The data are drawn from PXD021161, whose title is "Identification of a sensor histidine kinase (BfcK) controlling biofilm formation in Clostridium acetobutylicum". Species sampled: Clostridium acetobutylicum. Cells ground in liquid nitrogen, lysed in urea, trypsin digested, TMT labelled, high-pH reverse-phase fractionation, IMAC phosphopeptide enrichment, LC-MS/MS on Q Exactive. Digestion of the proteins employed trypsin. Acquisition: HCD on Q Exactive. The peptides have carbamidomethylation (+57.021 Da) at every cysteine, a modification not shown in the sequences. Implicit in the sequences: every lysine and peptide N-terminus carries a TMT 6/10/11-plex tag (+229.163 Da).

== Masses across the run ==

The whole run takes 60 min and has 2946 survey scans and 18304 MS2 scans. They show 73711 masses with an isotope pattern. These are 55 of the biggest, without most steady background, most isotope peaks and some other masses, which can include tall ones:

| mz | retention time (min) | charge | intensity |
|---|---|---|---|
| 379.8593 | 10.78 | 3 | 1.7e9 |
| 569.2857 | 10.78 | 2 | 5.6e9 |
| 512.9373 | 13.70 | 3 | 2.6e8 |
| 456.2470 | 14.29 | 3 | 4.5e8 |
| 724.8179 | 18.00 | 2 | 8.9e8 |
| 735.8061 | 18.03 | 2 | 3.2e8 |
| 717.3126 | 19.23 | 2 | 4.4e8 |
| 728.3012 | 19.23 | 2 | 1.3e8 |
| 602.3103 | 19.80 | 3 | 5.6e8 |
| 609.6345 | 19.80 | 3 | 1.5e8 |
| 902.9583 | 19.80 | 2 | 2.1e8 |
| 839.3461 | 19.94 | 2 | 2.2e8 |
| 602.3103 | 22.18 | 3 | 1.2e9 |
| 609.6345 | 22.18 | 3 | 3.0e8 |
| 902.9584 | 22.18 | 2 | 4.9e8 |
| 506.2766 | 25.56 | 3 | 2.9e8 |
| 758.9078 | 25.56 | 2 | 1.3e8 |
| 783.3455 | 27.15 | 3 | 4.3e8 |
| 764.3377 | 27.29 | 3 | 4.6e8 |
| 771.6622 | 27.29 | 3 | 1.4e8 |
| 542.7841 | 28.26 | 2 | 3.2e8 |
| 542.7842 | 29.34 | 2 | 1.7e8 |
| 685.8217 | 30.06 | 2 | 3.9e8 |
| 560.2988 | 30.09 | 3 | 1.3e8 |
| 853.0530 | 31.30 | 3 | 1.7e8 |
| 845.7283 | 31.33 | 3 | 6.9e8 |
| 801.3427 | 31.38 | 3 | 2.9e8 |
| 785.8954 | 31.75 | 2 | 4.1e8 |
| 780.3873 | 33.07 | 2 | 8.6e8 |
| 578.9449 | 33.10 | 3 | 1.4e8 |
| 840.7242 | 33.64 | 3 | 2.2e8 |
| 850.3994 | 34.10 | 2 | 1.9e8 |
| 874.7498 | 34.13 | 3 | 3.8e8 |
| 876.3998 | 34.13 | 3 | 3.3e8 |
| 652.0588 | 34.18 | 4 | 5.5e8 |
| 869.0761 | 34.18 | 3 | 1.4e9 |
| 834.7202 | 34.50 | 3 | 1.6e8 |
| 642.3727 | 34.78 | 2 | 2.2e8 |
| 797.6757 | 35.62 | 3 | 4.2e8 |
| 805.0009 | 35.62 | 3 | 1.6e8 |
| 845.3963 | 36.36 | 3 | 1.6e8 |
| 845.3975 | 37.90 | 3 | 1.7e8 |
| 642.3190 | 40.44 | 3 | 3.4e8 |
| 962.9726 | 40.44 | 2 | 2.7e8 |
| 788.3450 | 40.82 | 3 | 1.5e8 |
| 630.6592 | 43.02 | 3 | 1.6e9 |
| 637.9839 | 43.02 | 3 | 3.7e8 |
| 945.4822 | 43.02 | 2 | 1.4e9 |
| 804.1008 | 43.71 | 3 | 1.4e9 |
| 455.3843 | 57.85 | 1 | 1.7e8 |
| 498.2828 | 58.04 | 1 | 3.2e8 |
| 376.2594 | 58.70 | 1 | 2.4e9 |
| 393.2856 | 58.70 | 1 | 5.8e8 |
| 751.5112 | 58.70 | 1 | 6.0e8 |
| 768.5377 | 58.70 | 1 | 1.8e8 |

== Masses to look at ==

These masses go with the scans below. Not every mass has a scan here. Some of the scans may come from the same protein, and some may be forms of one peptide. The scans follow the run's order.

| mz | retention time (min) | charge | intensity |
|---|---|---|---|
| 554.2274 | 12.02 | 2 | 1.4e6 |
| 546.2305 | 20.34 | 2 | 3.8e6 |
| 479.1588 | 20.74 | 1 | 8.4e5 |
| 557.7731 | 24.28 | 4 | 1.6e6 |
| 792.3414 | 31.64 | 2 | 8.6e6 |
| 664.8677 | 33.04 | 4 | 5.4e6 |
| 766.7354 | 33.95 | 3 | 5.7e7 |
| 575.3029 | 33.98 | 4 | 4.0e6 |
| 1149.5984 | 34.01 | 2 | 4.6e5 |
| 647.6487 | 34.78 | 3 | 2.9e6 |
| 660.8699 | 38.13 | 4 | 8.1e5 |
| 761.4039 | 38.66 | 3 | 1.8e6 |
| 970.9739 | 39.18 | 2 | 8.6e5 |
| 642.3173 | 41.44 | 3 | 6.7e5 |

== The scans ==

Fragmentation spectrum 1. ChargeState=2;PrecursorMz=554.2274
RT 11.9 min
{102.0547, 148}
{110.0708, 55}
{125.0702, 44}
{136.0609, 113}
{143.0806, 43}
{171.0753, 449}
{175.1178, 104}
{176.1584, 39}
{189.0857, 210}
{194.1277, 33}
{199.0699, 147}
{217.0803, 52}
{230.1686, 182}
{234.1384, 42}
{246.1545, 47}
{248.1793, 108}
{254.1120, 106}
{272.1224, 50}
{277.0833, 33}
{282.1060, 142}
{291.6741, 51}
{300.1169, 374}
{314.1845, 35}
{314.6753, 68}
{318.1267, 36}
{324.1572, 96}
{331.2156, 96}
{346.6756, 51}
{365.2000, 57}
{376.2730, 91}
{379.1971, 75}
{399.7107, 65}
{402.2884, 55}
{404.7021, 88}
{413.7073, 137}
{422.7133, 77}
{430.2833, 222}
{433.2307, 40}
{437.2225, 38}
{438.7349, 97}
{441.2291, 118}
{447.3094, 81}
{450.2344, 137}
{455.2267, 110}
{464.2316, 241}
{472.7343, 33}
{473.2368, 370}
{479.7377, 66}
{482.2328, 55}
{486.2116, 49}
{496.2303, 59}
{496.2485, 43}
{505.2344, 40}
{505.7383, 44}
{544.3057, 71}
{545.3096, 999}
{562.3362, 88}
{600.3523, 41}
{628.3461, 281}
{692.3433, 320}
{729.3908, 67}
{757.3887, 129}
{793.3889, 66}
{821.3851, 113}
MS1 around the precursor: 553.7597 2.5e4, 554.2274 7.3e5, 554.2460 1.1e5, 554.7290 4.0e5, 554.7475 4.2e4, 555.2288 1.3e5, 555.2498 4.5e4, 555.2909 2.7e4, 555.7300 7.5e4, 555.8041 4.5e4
Annotated peaks: b_1 (331.2156), b_2 (430.2833), b_3 (545.3096), b_4 (692.3433), b_5 (821.3851), y_1-18 (102.0547), y_2-98 (189.0857), y_3-98 (318.1267), b_4-64 (628.3461), b_5-64 (757.3887), a_2 (402.2884), a_5 (793.3889), precursor-98(2+) (505.2344), intact tag (230.1686), precursor-98(2+) isotope (505.7383)
Putative peptide: TVDM[Oxidation]ES[Phospho]T 60%; or TVDM[Oxidation]EST[Phospho] 40%
Localization is not certain.

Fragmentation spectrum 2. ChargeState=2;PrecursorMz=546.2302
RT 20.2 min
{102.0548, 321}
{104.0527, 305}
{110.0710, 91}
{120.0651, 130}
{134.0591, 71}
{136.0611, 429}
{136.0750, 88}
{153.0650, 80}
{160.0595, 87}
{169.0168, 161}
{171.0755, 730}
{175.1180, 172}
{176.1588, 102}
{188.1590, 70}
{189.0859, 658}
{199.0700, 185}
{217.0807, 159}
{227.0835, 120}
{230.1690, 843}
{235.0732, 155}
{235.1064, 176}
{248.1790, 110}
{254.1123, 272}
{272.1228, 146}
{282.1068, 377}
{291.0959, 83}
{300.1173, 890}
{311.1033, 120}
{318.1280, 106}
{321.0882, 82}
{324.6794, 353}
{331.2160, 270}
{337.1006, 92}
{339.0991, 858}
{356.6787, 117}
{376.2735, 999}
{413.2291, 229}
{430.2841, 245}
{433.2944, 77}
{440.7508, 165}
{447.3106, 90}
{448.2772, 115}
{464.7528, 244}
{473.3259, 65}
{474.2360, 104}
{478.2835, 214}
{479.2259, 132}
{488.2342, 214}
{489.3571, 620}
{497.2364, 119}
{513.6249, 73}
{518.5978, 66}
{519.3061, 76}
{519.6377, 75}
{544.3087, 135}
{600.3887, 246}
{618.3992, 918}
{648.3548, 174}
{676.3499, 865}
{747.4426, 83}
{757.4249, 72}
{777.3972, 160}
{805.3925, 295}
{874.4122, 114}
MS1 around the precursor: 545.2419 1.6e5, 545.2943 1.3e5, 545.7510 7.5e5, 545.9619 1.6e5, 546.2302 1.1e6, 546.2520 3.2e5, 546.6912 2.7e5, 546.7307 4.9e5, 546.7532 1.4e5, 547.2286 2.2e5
Annotated peaks: y_1 (120.0651), b_1 (331.2160), b_2 (430.2841), b_4 (676.3499), b_5 (805.3925), y_1-18 (102.0548), y_2-98 (189.0859), y_3-98 (318.1280), b_6-98 (874.4122), a_4 (648.3548), a_5 (777.3972), precursor-98(2+) (497.2364), imm M (104.0527), intact tag (230.1690)
Putative peptide: TVDMES[Phospho]T 90%; or TVDMEST[Phospho] 5%
Localization is not certain.

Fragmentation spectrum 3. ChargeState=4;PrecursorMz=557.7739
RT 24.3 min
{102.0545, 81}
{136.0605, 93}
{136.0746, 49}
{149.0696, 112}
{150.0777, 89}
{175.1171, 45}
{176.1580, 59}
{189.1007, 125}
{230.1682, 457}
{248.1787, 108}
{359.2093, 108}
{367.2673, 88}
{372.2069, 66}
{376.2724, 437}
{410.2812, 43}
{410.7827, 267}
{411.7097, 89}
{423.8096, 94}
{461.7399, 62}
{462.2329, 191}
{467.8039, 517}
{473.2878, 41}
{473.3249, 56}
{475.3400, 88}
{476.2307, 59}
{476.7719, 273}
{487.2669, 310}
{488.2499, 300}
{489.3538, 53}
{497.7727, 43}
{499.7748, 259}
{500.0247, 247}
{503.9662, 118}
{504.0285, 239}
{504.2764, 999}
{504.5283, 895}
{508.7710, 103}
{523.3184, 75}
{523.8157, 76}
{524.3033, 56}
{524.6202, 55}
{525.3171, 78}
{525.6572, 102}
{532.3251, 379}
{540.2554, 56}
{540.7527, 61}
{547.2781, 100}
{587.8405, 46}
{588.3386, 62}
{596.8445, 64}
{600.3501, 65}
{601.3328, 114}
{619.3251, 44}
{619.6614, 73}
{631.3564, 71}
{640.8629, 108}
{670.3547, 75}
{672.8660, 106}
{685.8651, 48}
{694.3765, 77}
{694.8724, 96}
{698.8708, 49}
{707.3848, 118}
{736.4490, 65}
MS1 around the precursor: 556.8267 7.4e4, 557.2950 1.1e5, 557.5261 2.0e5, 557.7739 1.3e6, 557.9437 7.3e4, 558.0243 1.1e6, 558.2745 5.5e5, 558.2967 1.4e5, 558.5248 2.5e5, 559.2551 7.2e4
Annotated peaks: y_1 (376.2724), y_2(2+) (367.2673), y_3(2+) (410.7827), y_4(2+) (467.8039), y_5(2+) (532.3251), y_6(2+) (596.8445), b_1 (359.2093), b_2 (488.2499), b_3 (601.3328), y_5-18(2+) (523.3184), y_5-17(2+) (523.8157), y_6-18(2+) (587.8405), y_7-18(2+) (631.3564), b_4-98 (670.3547), imm E (102.0545), intact tag (230.1682), y_6-18(2+) isotope (588.3386)
Putative peptide: EQ[Deamidated]LS[Phospho]T[Phospho]SEENSKK 50%; or EQLS[Phospho]TS[Phospho]EENSKK with an M+1 precursor 20%; or EQLST[Phospho]S[Phospho]EENSKK with an M+1 precursor 15%

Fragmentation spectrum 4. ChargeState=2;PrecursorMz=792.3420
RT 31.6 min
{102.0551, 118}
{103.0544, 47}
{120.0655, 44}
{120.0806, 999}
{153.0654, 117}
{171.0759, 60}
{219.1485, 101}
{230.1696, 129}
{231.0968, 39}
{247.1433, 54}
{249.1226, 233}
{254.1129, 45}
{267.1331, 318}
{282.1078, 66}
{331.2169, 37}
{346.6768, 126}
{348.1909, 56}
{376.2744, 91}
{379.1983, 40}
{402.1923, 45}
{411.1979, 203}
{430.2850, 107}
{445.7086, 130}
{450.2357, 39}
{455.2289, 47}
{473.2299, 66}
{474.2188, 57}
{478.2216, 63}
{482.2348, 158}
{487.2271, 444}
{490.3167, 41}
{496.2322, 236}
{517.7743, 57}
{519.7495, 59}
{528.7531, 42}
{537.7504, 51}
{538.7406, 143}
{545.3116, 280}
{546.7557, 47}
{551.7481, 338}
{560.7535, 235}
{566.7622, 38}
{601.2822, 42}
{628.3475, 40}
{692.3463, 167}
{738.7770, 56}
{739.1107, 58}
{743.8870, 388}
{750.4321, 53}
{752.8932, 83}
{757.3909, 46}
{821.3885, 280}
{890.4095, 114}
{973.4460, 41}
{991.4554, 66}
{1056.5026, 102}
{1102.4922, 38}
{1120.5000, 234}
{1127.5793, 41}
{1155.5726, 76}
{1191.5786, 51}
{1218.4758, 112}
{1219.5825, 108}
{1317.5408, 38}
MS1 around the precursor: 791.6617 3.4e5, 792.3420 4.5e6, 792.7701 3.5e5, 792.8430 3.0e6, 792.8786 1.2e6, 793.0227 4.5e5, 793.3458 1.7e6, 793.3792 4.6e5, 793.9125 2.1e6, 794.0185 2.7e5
Against scan 2, the neutral mass is about 492.22 Da heavier. Shared peaks include that scan's b_1, b_2 and y_1.
Annotated peaks: y_1 (120.0655), y_2 (267.1331), b_1 (331.2169), b_2 (430.2850), b_3 (545.3116), b_4 (692.3463), b_5 (821.3885), b_8 (1218.4758), b_9 (1317.5408), y_1-18 (102.0551), y_2-18 (249.1226), y_3-18 (348.1909), b_4-64 (628.3475), b_5-64 (757.3909), b_6-98 (890.4095), b_7-98 (991.4554), b_8-98 (1120.5000), internal-VF-28 (219.1485), internal-TE (231.0968), internal-VF (247.1433), imm F (120.0806), intact tag (230.1696)
Putative peptide: TVDM[Oxidation]ES[Phospho]TEVFT 90%; or TVDM[Oxidation]EST[Phospho]EVFT 5%
Localization is not certain.

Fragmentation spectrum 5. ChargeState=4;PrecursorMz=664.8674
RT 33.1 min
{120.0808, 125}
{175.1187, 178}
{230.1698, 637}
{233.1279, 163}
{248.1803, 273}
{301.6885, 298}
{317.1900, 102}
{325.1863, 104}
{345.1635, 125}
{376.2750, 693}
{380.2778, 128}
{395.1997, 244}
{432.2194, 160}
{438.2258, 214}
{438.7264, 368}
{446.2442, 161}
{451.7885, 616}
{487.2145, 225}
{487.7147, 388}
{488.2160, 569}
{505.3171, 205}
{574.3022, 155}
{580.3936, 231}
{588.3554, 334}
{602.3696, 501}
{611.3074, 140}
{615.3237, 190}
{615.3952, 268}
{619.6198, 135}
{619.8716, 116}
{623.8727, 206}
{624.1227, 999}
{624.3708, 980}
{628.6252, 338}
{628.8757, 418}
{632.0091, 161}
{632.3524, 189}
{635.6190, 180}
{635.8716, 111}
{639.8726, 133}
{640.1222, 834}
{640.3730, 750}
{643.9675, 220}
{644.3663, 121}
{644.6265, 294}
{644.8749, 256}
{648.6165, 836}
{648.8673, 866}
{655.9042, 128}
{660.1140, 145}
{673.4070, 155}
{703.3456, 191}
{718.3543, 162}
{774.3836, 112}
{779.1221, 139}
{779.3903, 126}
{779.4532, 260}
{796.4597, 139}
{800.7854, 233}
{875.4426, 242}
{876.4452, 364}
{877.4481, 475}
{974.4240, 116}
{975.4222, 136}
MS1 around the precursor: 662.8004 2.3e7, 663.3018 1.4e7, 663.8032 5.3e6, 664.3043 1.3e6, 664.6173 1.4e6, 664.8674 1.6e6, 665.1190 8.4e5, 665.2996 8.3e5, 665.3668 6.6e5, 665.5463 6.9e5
Annotated peaks: none
Putative peptide: unassigned

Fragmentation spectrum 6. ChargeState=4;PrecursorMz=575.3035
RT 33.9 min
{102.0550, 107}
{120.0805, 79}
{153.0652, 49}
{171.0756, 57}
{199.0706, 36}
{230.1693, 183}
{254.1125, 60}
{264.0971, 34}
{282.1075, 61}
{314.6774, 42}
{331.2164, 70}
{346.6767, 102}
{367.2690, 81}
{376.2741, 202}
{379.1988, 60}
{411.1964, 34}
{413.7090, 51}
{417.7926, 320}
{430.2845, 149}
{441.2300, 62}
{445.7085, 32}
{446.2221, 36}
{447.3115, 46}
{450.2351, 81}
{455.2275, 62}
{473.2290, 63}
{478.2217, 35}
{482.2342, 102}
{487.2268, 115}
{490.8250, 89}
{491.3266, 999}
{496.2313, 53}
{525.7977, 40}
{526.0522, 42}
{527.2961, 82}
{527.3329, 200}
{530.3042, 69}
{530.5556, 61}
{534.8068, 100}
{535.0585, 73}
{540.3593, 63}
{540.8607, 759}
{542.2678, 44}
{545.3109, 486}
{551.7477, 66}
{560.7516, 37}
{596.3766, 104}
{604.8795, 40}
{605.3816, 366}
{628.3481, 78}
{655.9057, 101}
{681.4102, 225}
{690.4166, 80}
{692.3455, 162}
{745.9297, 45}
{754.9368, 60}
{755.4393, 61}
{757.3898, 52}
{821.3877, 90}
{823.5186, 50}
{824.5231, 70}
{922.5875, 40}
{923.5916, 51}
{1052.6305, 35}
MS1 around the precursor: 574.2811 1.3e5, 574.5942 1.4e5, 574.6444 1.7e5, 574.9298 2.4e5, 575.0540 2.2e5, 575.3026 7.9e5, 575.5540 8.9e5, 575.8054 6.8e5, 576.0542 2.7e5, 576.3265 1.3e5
Against scan 4, this peptide measures about 714.52 Da heavier. Recurring here: that scan's b_1, b_2, b_3, b_4 and b_5.
Annotated peaks: y_1 (376.2741), y_2(2+) (367.2690), y_3(2+) (417.7926), y_4(2+) (491.3266), y_5(2+) (540.8607), y_6(2+) (605.3816), y_7(2+) (655.9057), b_1 (331.2164), b_2 (430.2845), b_3 (545.3109), b_4 (692.3455), b_5 (821.3877), y_6-18(2+) (596.3766), y_8-98(2+) (690.4166), y_9-98(2+) (754.9368), b_3-18 (527.2961), b_4-64 (628.3481), b_5-64 (757.3898), imm E (102.0550), imm F (120.0805), intact tag (230.1693), y_9-98(2+) isotope (755.4393)
Putative peptide: TVDM[Oxidation]ES[Phospho]TEVFTKK 95%

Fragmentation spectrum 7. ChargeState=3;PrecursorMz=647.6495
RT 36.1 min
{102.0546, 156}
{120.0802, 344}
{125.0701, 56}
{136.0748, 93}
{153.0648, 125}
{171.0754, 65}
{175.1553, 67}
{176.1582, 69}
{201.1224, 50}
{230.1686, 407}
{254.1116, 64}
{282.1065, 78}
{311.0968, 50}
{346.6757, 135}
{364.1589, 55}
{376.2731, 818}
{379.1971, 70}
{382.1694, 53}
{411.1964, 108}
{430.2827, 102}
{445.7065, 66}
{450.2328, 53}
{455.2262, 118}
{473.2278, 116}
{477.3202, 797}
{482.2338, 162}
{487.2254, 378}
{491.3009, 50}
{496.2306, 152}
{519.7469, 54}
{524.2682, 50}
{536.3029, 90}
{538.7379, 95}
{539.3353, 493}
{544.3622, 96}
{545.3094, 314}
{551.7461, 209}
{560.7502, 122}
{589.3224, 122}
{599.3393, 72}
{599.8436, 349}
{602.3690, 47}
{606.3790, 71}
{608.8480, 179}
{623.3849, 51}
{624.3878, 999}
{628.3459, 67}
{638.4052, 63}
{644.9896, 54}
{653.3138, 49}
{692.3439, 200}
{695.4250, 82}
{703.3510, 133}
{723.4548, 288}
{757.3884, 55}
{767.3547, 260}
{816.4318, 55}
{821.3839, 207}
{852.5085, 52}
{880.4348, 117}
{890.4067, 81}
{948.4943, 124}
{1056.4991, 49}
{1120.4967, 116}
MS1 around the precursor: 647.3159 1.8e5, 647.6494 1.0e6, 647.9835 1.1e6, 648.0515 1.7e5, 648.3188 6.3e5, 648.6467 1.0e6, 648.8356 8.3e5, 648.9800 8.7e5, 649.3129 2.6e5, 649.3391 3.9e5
Compared with scan 4, the neutral mass is about 357.26 Da heavier. Shared peaks include scan 4's b_2, b_3, b_4 and b_5. Shifted by that mass: that scan's y_1 to 477.3202 (y_2 here), y_2 to 624.3878 (y_3 here).
Annotated peaks: y_1 (376.2731), y_2 (477.3202), y_3 (624.3878), y_4 (723.4548), b_2 (430.2827), b_3 (545.3094), b_4 (692.3439), b_5 (821.3839), y_3-18 (606.3790), b_4-64 (628.3459), b_5-64 (757.3884), b_6-98 (890.4067), b_8-98 (1120.4967), imm E (102.0546), imm F (120.0802), intact tag (230.1686)
Putative peptide: TVDM[Oxidation]ES[Phospho]TEVFTK 90%; or TVDM[Oxidation]EST[Phospho]EVFTK 5%
Localization is not certain.

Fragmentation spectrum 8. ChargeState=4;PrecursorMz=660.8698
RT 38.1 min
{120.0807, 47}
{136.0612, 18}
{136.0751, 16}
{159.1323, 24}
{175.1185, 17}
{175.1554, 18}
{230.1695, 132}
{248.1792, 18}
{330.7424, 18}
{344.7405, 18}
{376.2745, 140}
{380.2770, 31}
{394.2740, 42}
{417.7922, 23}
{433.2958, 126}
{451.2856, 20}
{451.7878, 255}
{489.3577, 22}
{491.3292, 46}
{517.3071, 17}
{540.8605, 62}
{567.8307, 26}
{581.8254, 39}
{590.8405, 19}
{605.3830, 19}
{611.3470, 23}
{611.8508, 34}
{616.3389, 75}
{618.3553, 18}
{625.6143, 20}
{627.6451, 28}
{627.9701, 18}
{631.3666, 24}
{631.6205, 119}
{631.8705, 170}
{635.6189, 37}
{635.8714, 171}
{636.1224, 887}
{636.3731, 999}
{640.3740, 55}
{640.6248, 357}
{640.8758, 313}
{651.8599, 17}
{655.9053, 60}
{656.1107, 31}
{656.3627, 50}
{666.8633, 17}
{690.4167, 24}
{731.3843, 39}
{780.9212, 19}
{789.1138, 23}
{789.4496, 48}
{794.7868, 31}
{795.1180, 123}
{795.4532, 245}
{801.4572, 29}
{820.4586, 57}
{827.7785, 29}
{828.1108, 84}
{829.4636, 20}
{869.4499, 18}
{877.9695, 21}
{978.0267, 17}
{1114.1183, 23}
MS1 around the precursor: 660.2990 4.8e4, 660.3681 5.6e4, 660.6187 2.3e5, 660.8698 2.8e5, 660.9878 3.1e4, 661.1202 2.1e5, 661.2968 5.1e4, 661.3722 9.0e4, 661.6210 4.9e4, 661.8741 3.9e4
Annotated peaks: y_1 (376.2745), y_3(2+) (417.7922), y_4(2+) (491.3292), y_5(2+) (540.8605), y_6(2+) (605.3830), y_7(2+) (655.9053), y_10(2+) (869.4499), b_2(2+) (344.7405), b_3(2+) (394.2740), b_4(2+) (451.7878), b_5(2+) (517.3071), b_6(2+) (581.8254), y_8-98(2+) (690.4167), y_10-98(2+) (820.4586), y_11-98(2+) (877.9695), y_13-98(2+) (978.0267), b_7-98(2+) (616.3389), b_8-98(2+) (666.8633), b_9-98(2+) (731.3843), b_10-98(2+) (780.9212), precursor-98(4+) (636.1224), precursor-18(4+) (656.1107), precursor-17(4+) (656.3627), imm F (120.0807), intact tag (230.1695), precursor-98(4+) isotope (636.3731)
Putative peptide: KTVDMES[Phospho]TEVFTKK with an M+1 precursor 98%

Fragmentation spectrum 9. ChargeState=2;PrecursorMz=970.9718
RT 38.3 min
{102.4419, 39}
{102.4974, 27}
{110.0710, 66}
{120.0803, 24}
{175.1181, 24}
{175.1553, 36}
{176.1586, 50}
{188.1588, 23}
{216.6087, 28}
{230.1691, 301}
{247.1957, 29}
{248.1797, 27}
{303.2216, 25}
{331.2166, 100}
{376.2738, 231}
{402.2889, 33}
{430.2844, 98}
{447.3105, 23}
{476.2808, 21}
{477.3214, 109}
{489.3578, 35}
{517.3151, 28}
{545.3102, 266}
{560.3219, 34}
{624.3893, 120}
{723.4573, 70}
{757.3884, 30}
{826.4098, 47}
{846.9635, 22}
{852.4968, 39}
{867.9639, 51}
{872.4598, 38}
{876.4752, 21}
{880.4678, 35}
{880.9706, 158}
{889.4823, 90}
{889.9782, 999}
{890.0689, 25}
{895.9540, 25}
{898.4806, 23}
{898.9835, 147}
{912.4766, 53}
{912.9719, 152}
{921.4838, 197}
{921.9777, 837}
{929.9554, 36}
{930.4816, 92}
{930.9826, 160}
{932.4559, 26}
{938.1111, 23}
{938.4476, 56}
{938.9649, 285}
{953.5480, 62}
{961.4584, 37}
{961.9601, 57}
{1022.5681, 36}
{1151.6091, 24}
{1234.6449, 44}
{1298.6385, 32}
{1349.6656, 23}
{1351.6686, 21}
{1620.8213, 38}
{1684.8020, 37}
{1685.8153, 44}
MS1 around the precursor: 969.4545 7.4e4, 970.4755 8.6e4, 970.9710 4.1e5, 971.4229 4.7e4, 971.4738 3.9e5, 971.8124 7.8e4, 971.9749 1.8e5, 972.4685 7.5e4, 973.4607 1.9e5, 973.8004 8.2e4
Same neutral mass as scan 7, at another charge, but 2 min later. Recurring here: that scan's b_2, b_3, y_1, y_2, y_3 and y_4.
Annotated peaks: y_1 (376.2738), y_2 (477.3214), y_3 (624.3893), y_4 (723.4573), y_5 (852.4968), y_6 (953.5480), b_1 (331.2166), b_2 (430.2844), b_3 (545.3102), y_7-98 (1022.5681), y_8-98 (1151.6091), y_9-98 (1298.6385), b_5-64 (757.3884), a_1 (303.2216), a_2 (402.2889), a_3 (517.3151), precursor-98(2+) (921.9777), precursor-64(2+) (938.9649), precursor-18(2+) (961.9601), imm F (120.0803), intact tag (230.1691)
Putative peptide: TVDM[Oxidation]ES[Phospho]TEVFTK 98%

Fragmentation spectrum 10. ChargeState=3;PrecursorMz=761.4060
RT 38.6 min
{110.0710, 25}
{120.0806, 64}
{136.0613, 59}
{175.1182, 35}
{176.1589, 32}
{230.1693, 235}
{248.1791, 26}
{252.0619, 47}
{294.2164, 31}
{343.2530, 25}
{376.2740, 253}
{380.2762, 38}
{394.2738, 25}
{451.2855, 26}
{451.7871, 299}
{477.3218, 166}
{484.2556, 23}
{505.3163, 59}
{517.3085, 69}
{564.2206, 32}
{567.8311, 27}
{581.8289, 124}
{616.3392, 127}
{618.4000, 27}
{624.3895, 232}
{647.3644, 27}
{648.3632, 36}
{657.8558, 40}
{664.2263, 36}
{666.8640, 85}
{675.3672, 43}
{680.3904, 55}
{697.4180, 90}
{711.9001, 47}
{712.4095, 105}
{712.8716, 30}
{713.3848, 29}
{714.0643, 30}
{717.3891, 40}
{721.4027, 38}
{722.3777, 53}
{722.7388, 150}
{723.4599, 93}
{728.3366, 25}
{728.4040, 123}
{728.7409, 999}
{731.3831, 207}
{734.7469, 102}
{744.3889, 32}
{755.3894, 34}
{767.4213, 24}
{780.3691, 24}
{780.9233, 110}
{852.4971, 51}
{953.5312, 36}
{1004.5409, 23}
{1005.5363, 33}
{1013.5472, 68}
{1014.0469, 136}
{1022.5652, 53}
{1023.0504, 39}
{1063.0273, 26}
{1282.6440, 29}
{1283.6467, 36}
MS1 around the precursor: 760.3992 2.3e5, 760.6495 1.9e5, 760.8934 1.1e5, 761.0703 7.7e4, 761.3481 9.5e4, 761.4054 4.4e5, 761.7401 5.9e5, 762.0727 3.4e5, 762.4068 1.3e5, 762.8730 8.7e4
Compared with scan 9, the neutral mass is about 341.27 Da heavier. Shared peaks include scan 9's y_1, y_2, y_3, y_4 and y_5.
Annotated peaks: y_1 (376.2740), y_2 (477.3218), y_3 (624.3895), y_4 (723.4599), y_5 (852.4971), b_1(2+) (294.2164), b_3(2+) (394.2738), b_4(2+) (451.7871), b_5(2+) (517.3085), b_6(2+) (581.8289), b_9(2+) (780.3691), y_7-98 (1022.5652), y_9-98 (1282.6440), b_7-98(2+) (616.3392), b_8-98(2+) (666.8640), b_9-98(2+) (731.3831), b_10-98(2+) (780.9233), precursor-98(3+) (728.7409), precursor-18(3+) (755.3894), imm F (120.0806), intact tag (230.1693), y_9-98 isotope (1283.6467)
Putative peptide: KTVDMES[Phospho]TEVFTK 95%

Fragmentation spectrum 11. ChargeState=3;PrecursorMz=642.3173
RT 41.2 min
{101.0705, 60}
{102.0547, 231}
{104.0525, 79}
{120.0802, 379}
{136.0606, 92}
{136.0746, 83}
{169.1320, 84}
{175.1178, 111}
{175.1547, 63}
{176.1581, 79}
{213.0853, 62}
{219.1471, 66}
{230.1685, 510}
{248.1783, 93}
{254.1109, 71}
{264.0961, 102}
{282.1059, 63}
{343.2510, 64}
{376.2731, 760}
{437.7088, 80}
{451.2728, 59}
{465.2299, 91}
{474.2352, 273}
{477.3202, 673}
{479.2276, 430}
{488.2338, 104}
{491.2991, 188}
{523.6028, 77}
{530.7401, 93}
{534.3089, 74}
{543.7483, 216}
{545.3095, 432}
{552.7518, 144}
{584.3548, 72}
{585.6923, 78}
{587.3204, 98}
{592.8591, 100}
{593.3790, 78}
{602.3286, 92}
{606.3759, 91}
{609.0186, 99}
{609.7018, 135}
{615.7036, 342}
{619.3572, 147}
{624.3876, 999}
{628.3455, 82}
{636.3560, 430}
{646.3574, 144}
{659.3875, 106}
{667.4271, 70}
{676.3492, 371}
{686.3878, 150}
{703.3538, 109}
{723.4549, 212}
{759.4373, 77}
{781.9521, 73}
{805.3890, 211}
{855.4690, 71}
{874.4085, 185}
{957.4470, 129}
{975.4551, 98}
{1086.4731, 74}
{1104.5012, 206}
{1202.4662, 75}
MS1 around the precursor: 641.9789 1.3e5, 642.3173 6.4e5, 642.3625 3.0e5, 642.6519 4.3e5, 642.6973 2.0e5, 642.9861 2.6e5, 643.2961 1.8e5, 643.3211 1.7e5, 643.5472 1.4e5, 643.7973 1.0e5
Against scan 7, this peptide measures about 16.00 Da lighter. Recurring here: scan 7's b_3, y_1, y_2, y_3 and y_4. Moved by the same mass: scan 7's b_4 to 676.3492, b_5 to 805.3890.
Annotated peaks: y_1 (376.2731), y_2 (477.3202), y_3 (624.3876), y_4 (723.4549), b_3 (545.3095), b_4 (676.3492), b_5 (805.3890), b_8 (1202.4662), y_3-18 (606.3759), b_6-98 (874.4085), b_7-98 (975.4551), b_8-98 (1104.5012), imm E (102.0547), imm M (104.0525), imm F (120.0802), intact tag (230.1685)
Putative peptide: TVDMES[Phospho]TEVFTK 95%

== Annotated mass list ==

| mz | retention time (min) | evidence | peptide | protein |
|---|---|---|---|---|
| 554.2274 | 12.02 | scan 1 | TVDM[Oxidation]ES[Phospho]T (site uncertain) | CSN1S2 of Bos taurus, a contaminant |
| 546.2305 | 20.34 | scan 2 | TVDMES[Phospho]T (site uncertain) | CSN1S2 of Bos taurus, a contaminant |
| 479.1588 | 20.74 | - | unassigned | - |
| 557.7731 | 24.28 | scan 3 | EQ[Deamidated]LS[Phospho]T[Phospho]SEENSKK (modification uncertain) | CSN1S2 of Bos taurus, a contaminant |
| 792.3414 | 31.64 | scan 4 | TVDM[Oxidation]ES[Phospho]TEVFT (site uncertain) | CSN1S2 of Bos taurus, a contaminant |
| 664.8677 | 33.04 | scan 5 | unassigned | - |
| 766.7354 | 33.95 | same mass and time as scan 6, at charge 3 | TVDM[Oxidation]ES[Phospho]TEVFTKK | CSN1S2 of Bos taurus, a contaminant |
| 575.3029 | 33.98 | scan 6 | TVDM[Oxidation]ES[Phospho]TEVFTKK | CSN1S2 of Bos taurus, a contaminant |
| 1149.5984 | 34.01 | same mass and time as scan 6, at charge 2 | TVDM[Oxidation]ES[Phospho]TEVFTKK | CSN1S2 of Bos taurus, a contaminant |
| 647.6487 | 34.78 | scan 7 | TVDM[Oxidation]ES[Phospho]TEVFTK (site uncertain) | CSN1S2 of Bos taurus, a contaminant |
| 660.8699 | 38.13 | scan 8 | KTVDMES[Phospho]TEVFTKK with an M+1 precursor | CSN1S2 of Bos taurus, a contaminant |
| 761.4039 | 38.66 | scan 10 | KTVDMES[Phospho]TEVFTK | CSN1S2 of Bos taurus, a contaminant |
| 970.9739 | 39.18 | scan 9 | TVDM[Oxidation]ES[Phospho]TEVFTK | CSN1S2 of Bos taurus, a contaminant |
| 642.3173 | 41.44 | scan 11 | TVDMES[Phospho]TEVFTK | CSN1S2 of Bos taurus, a contaminant |

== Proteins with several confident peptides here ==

- Scans 1, 2, 3, 4, 6, 7, 8, 9, 10 and 11: 7 peptides of Alpha-S2-casein (CSN1S2, P02663, Bos taurus), a common contaminant. These scans cover residues 141-165 of its 222 residues.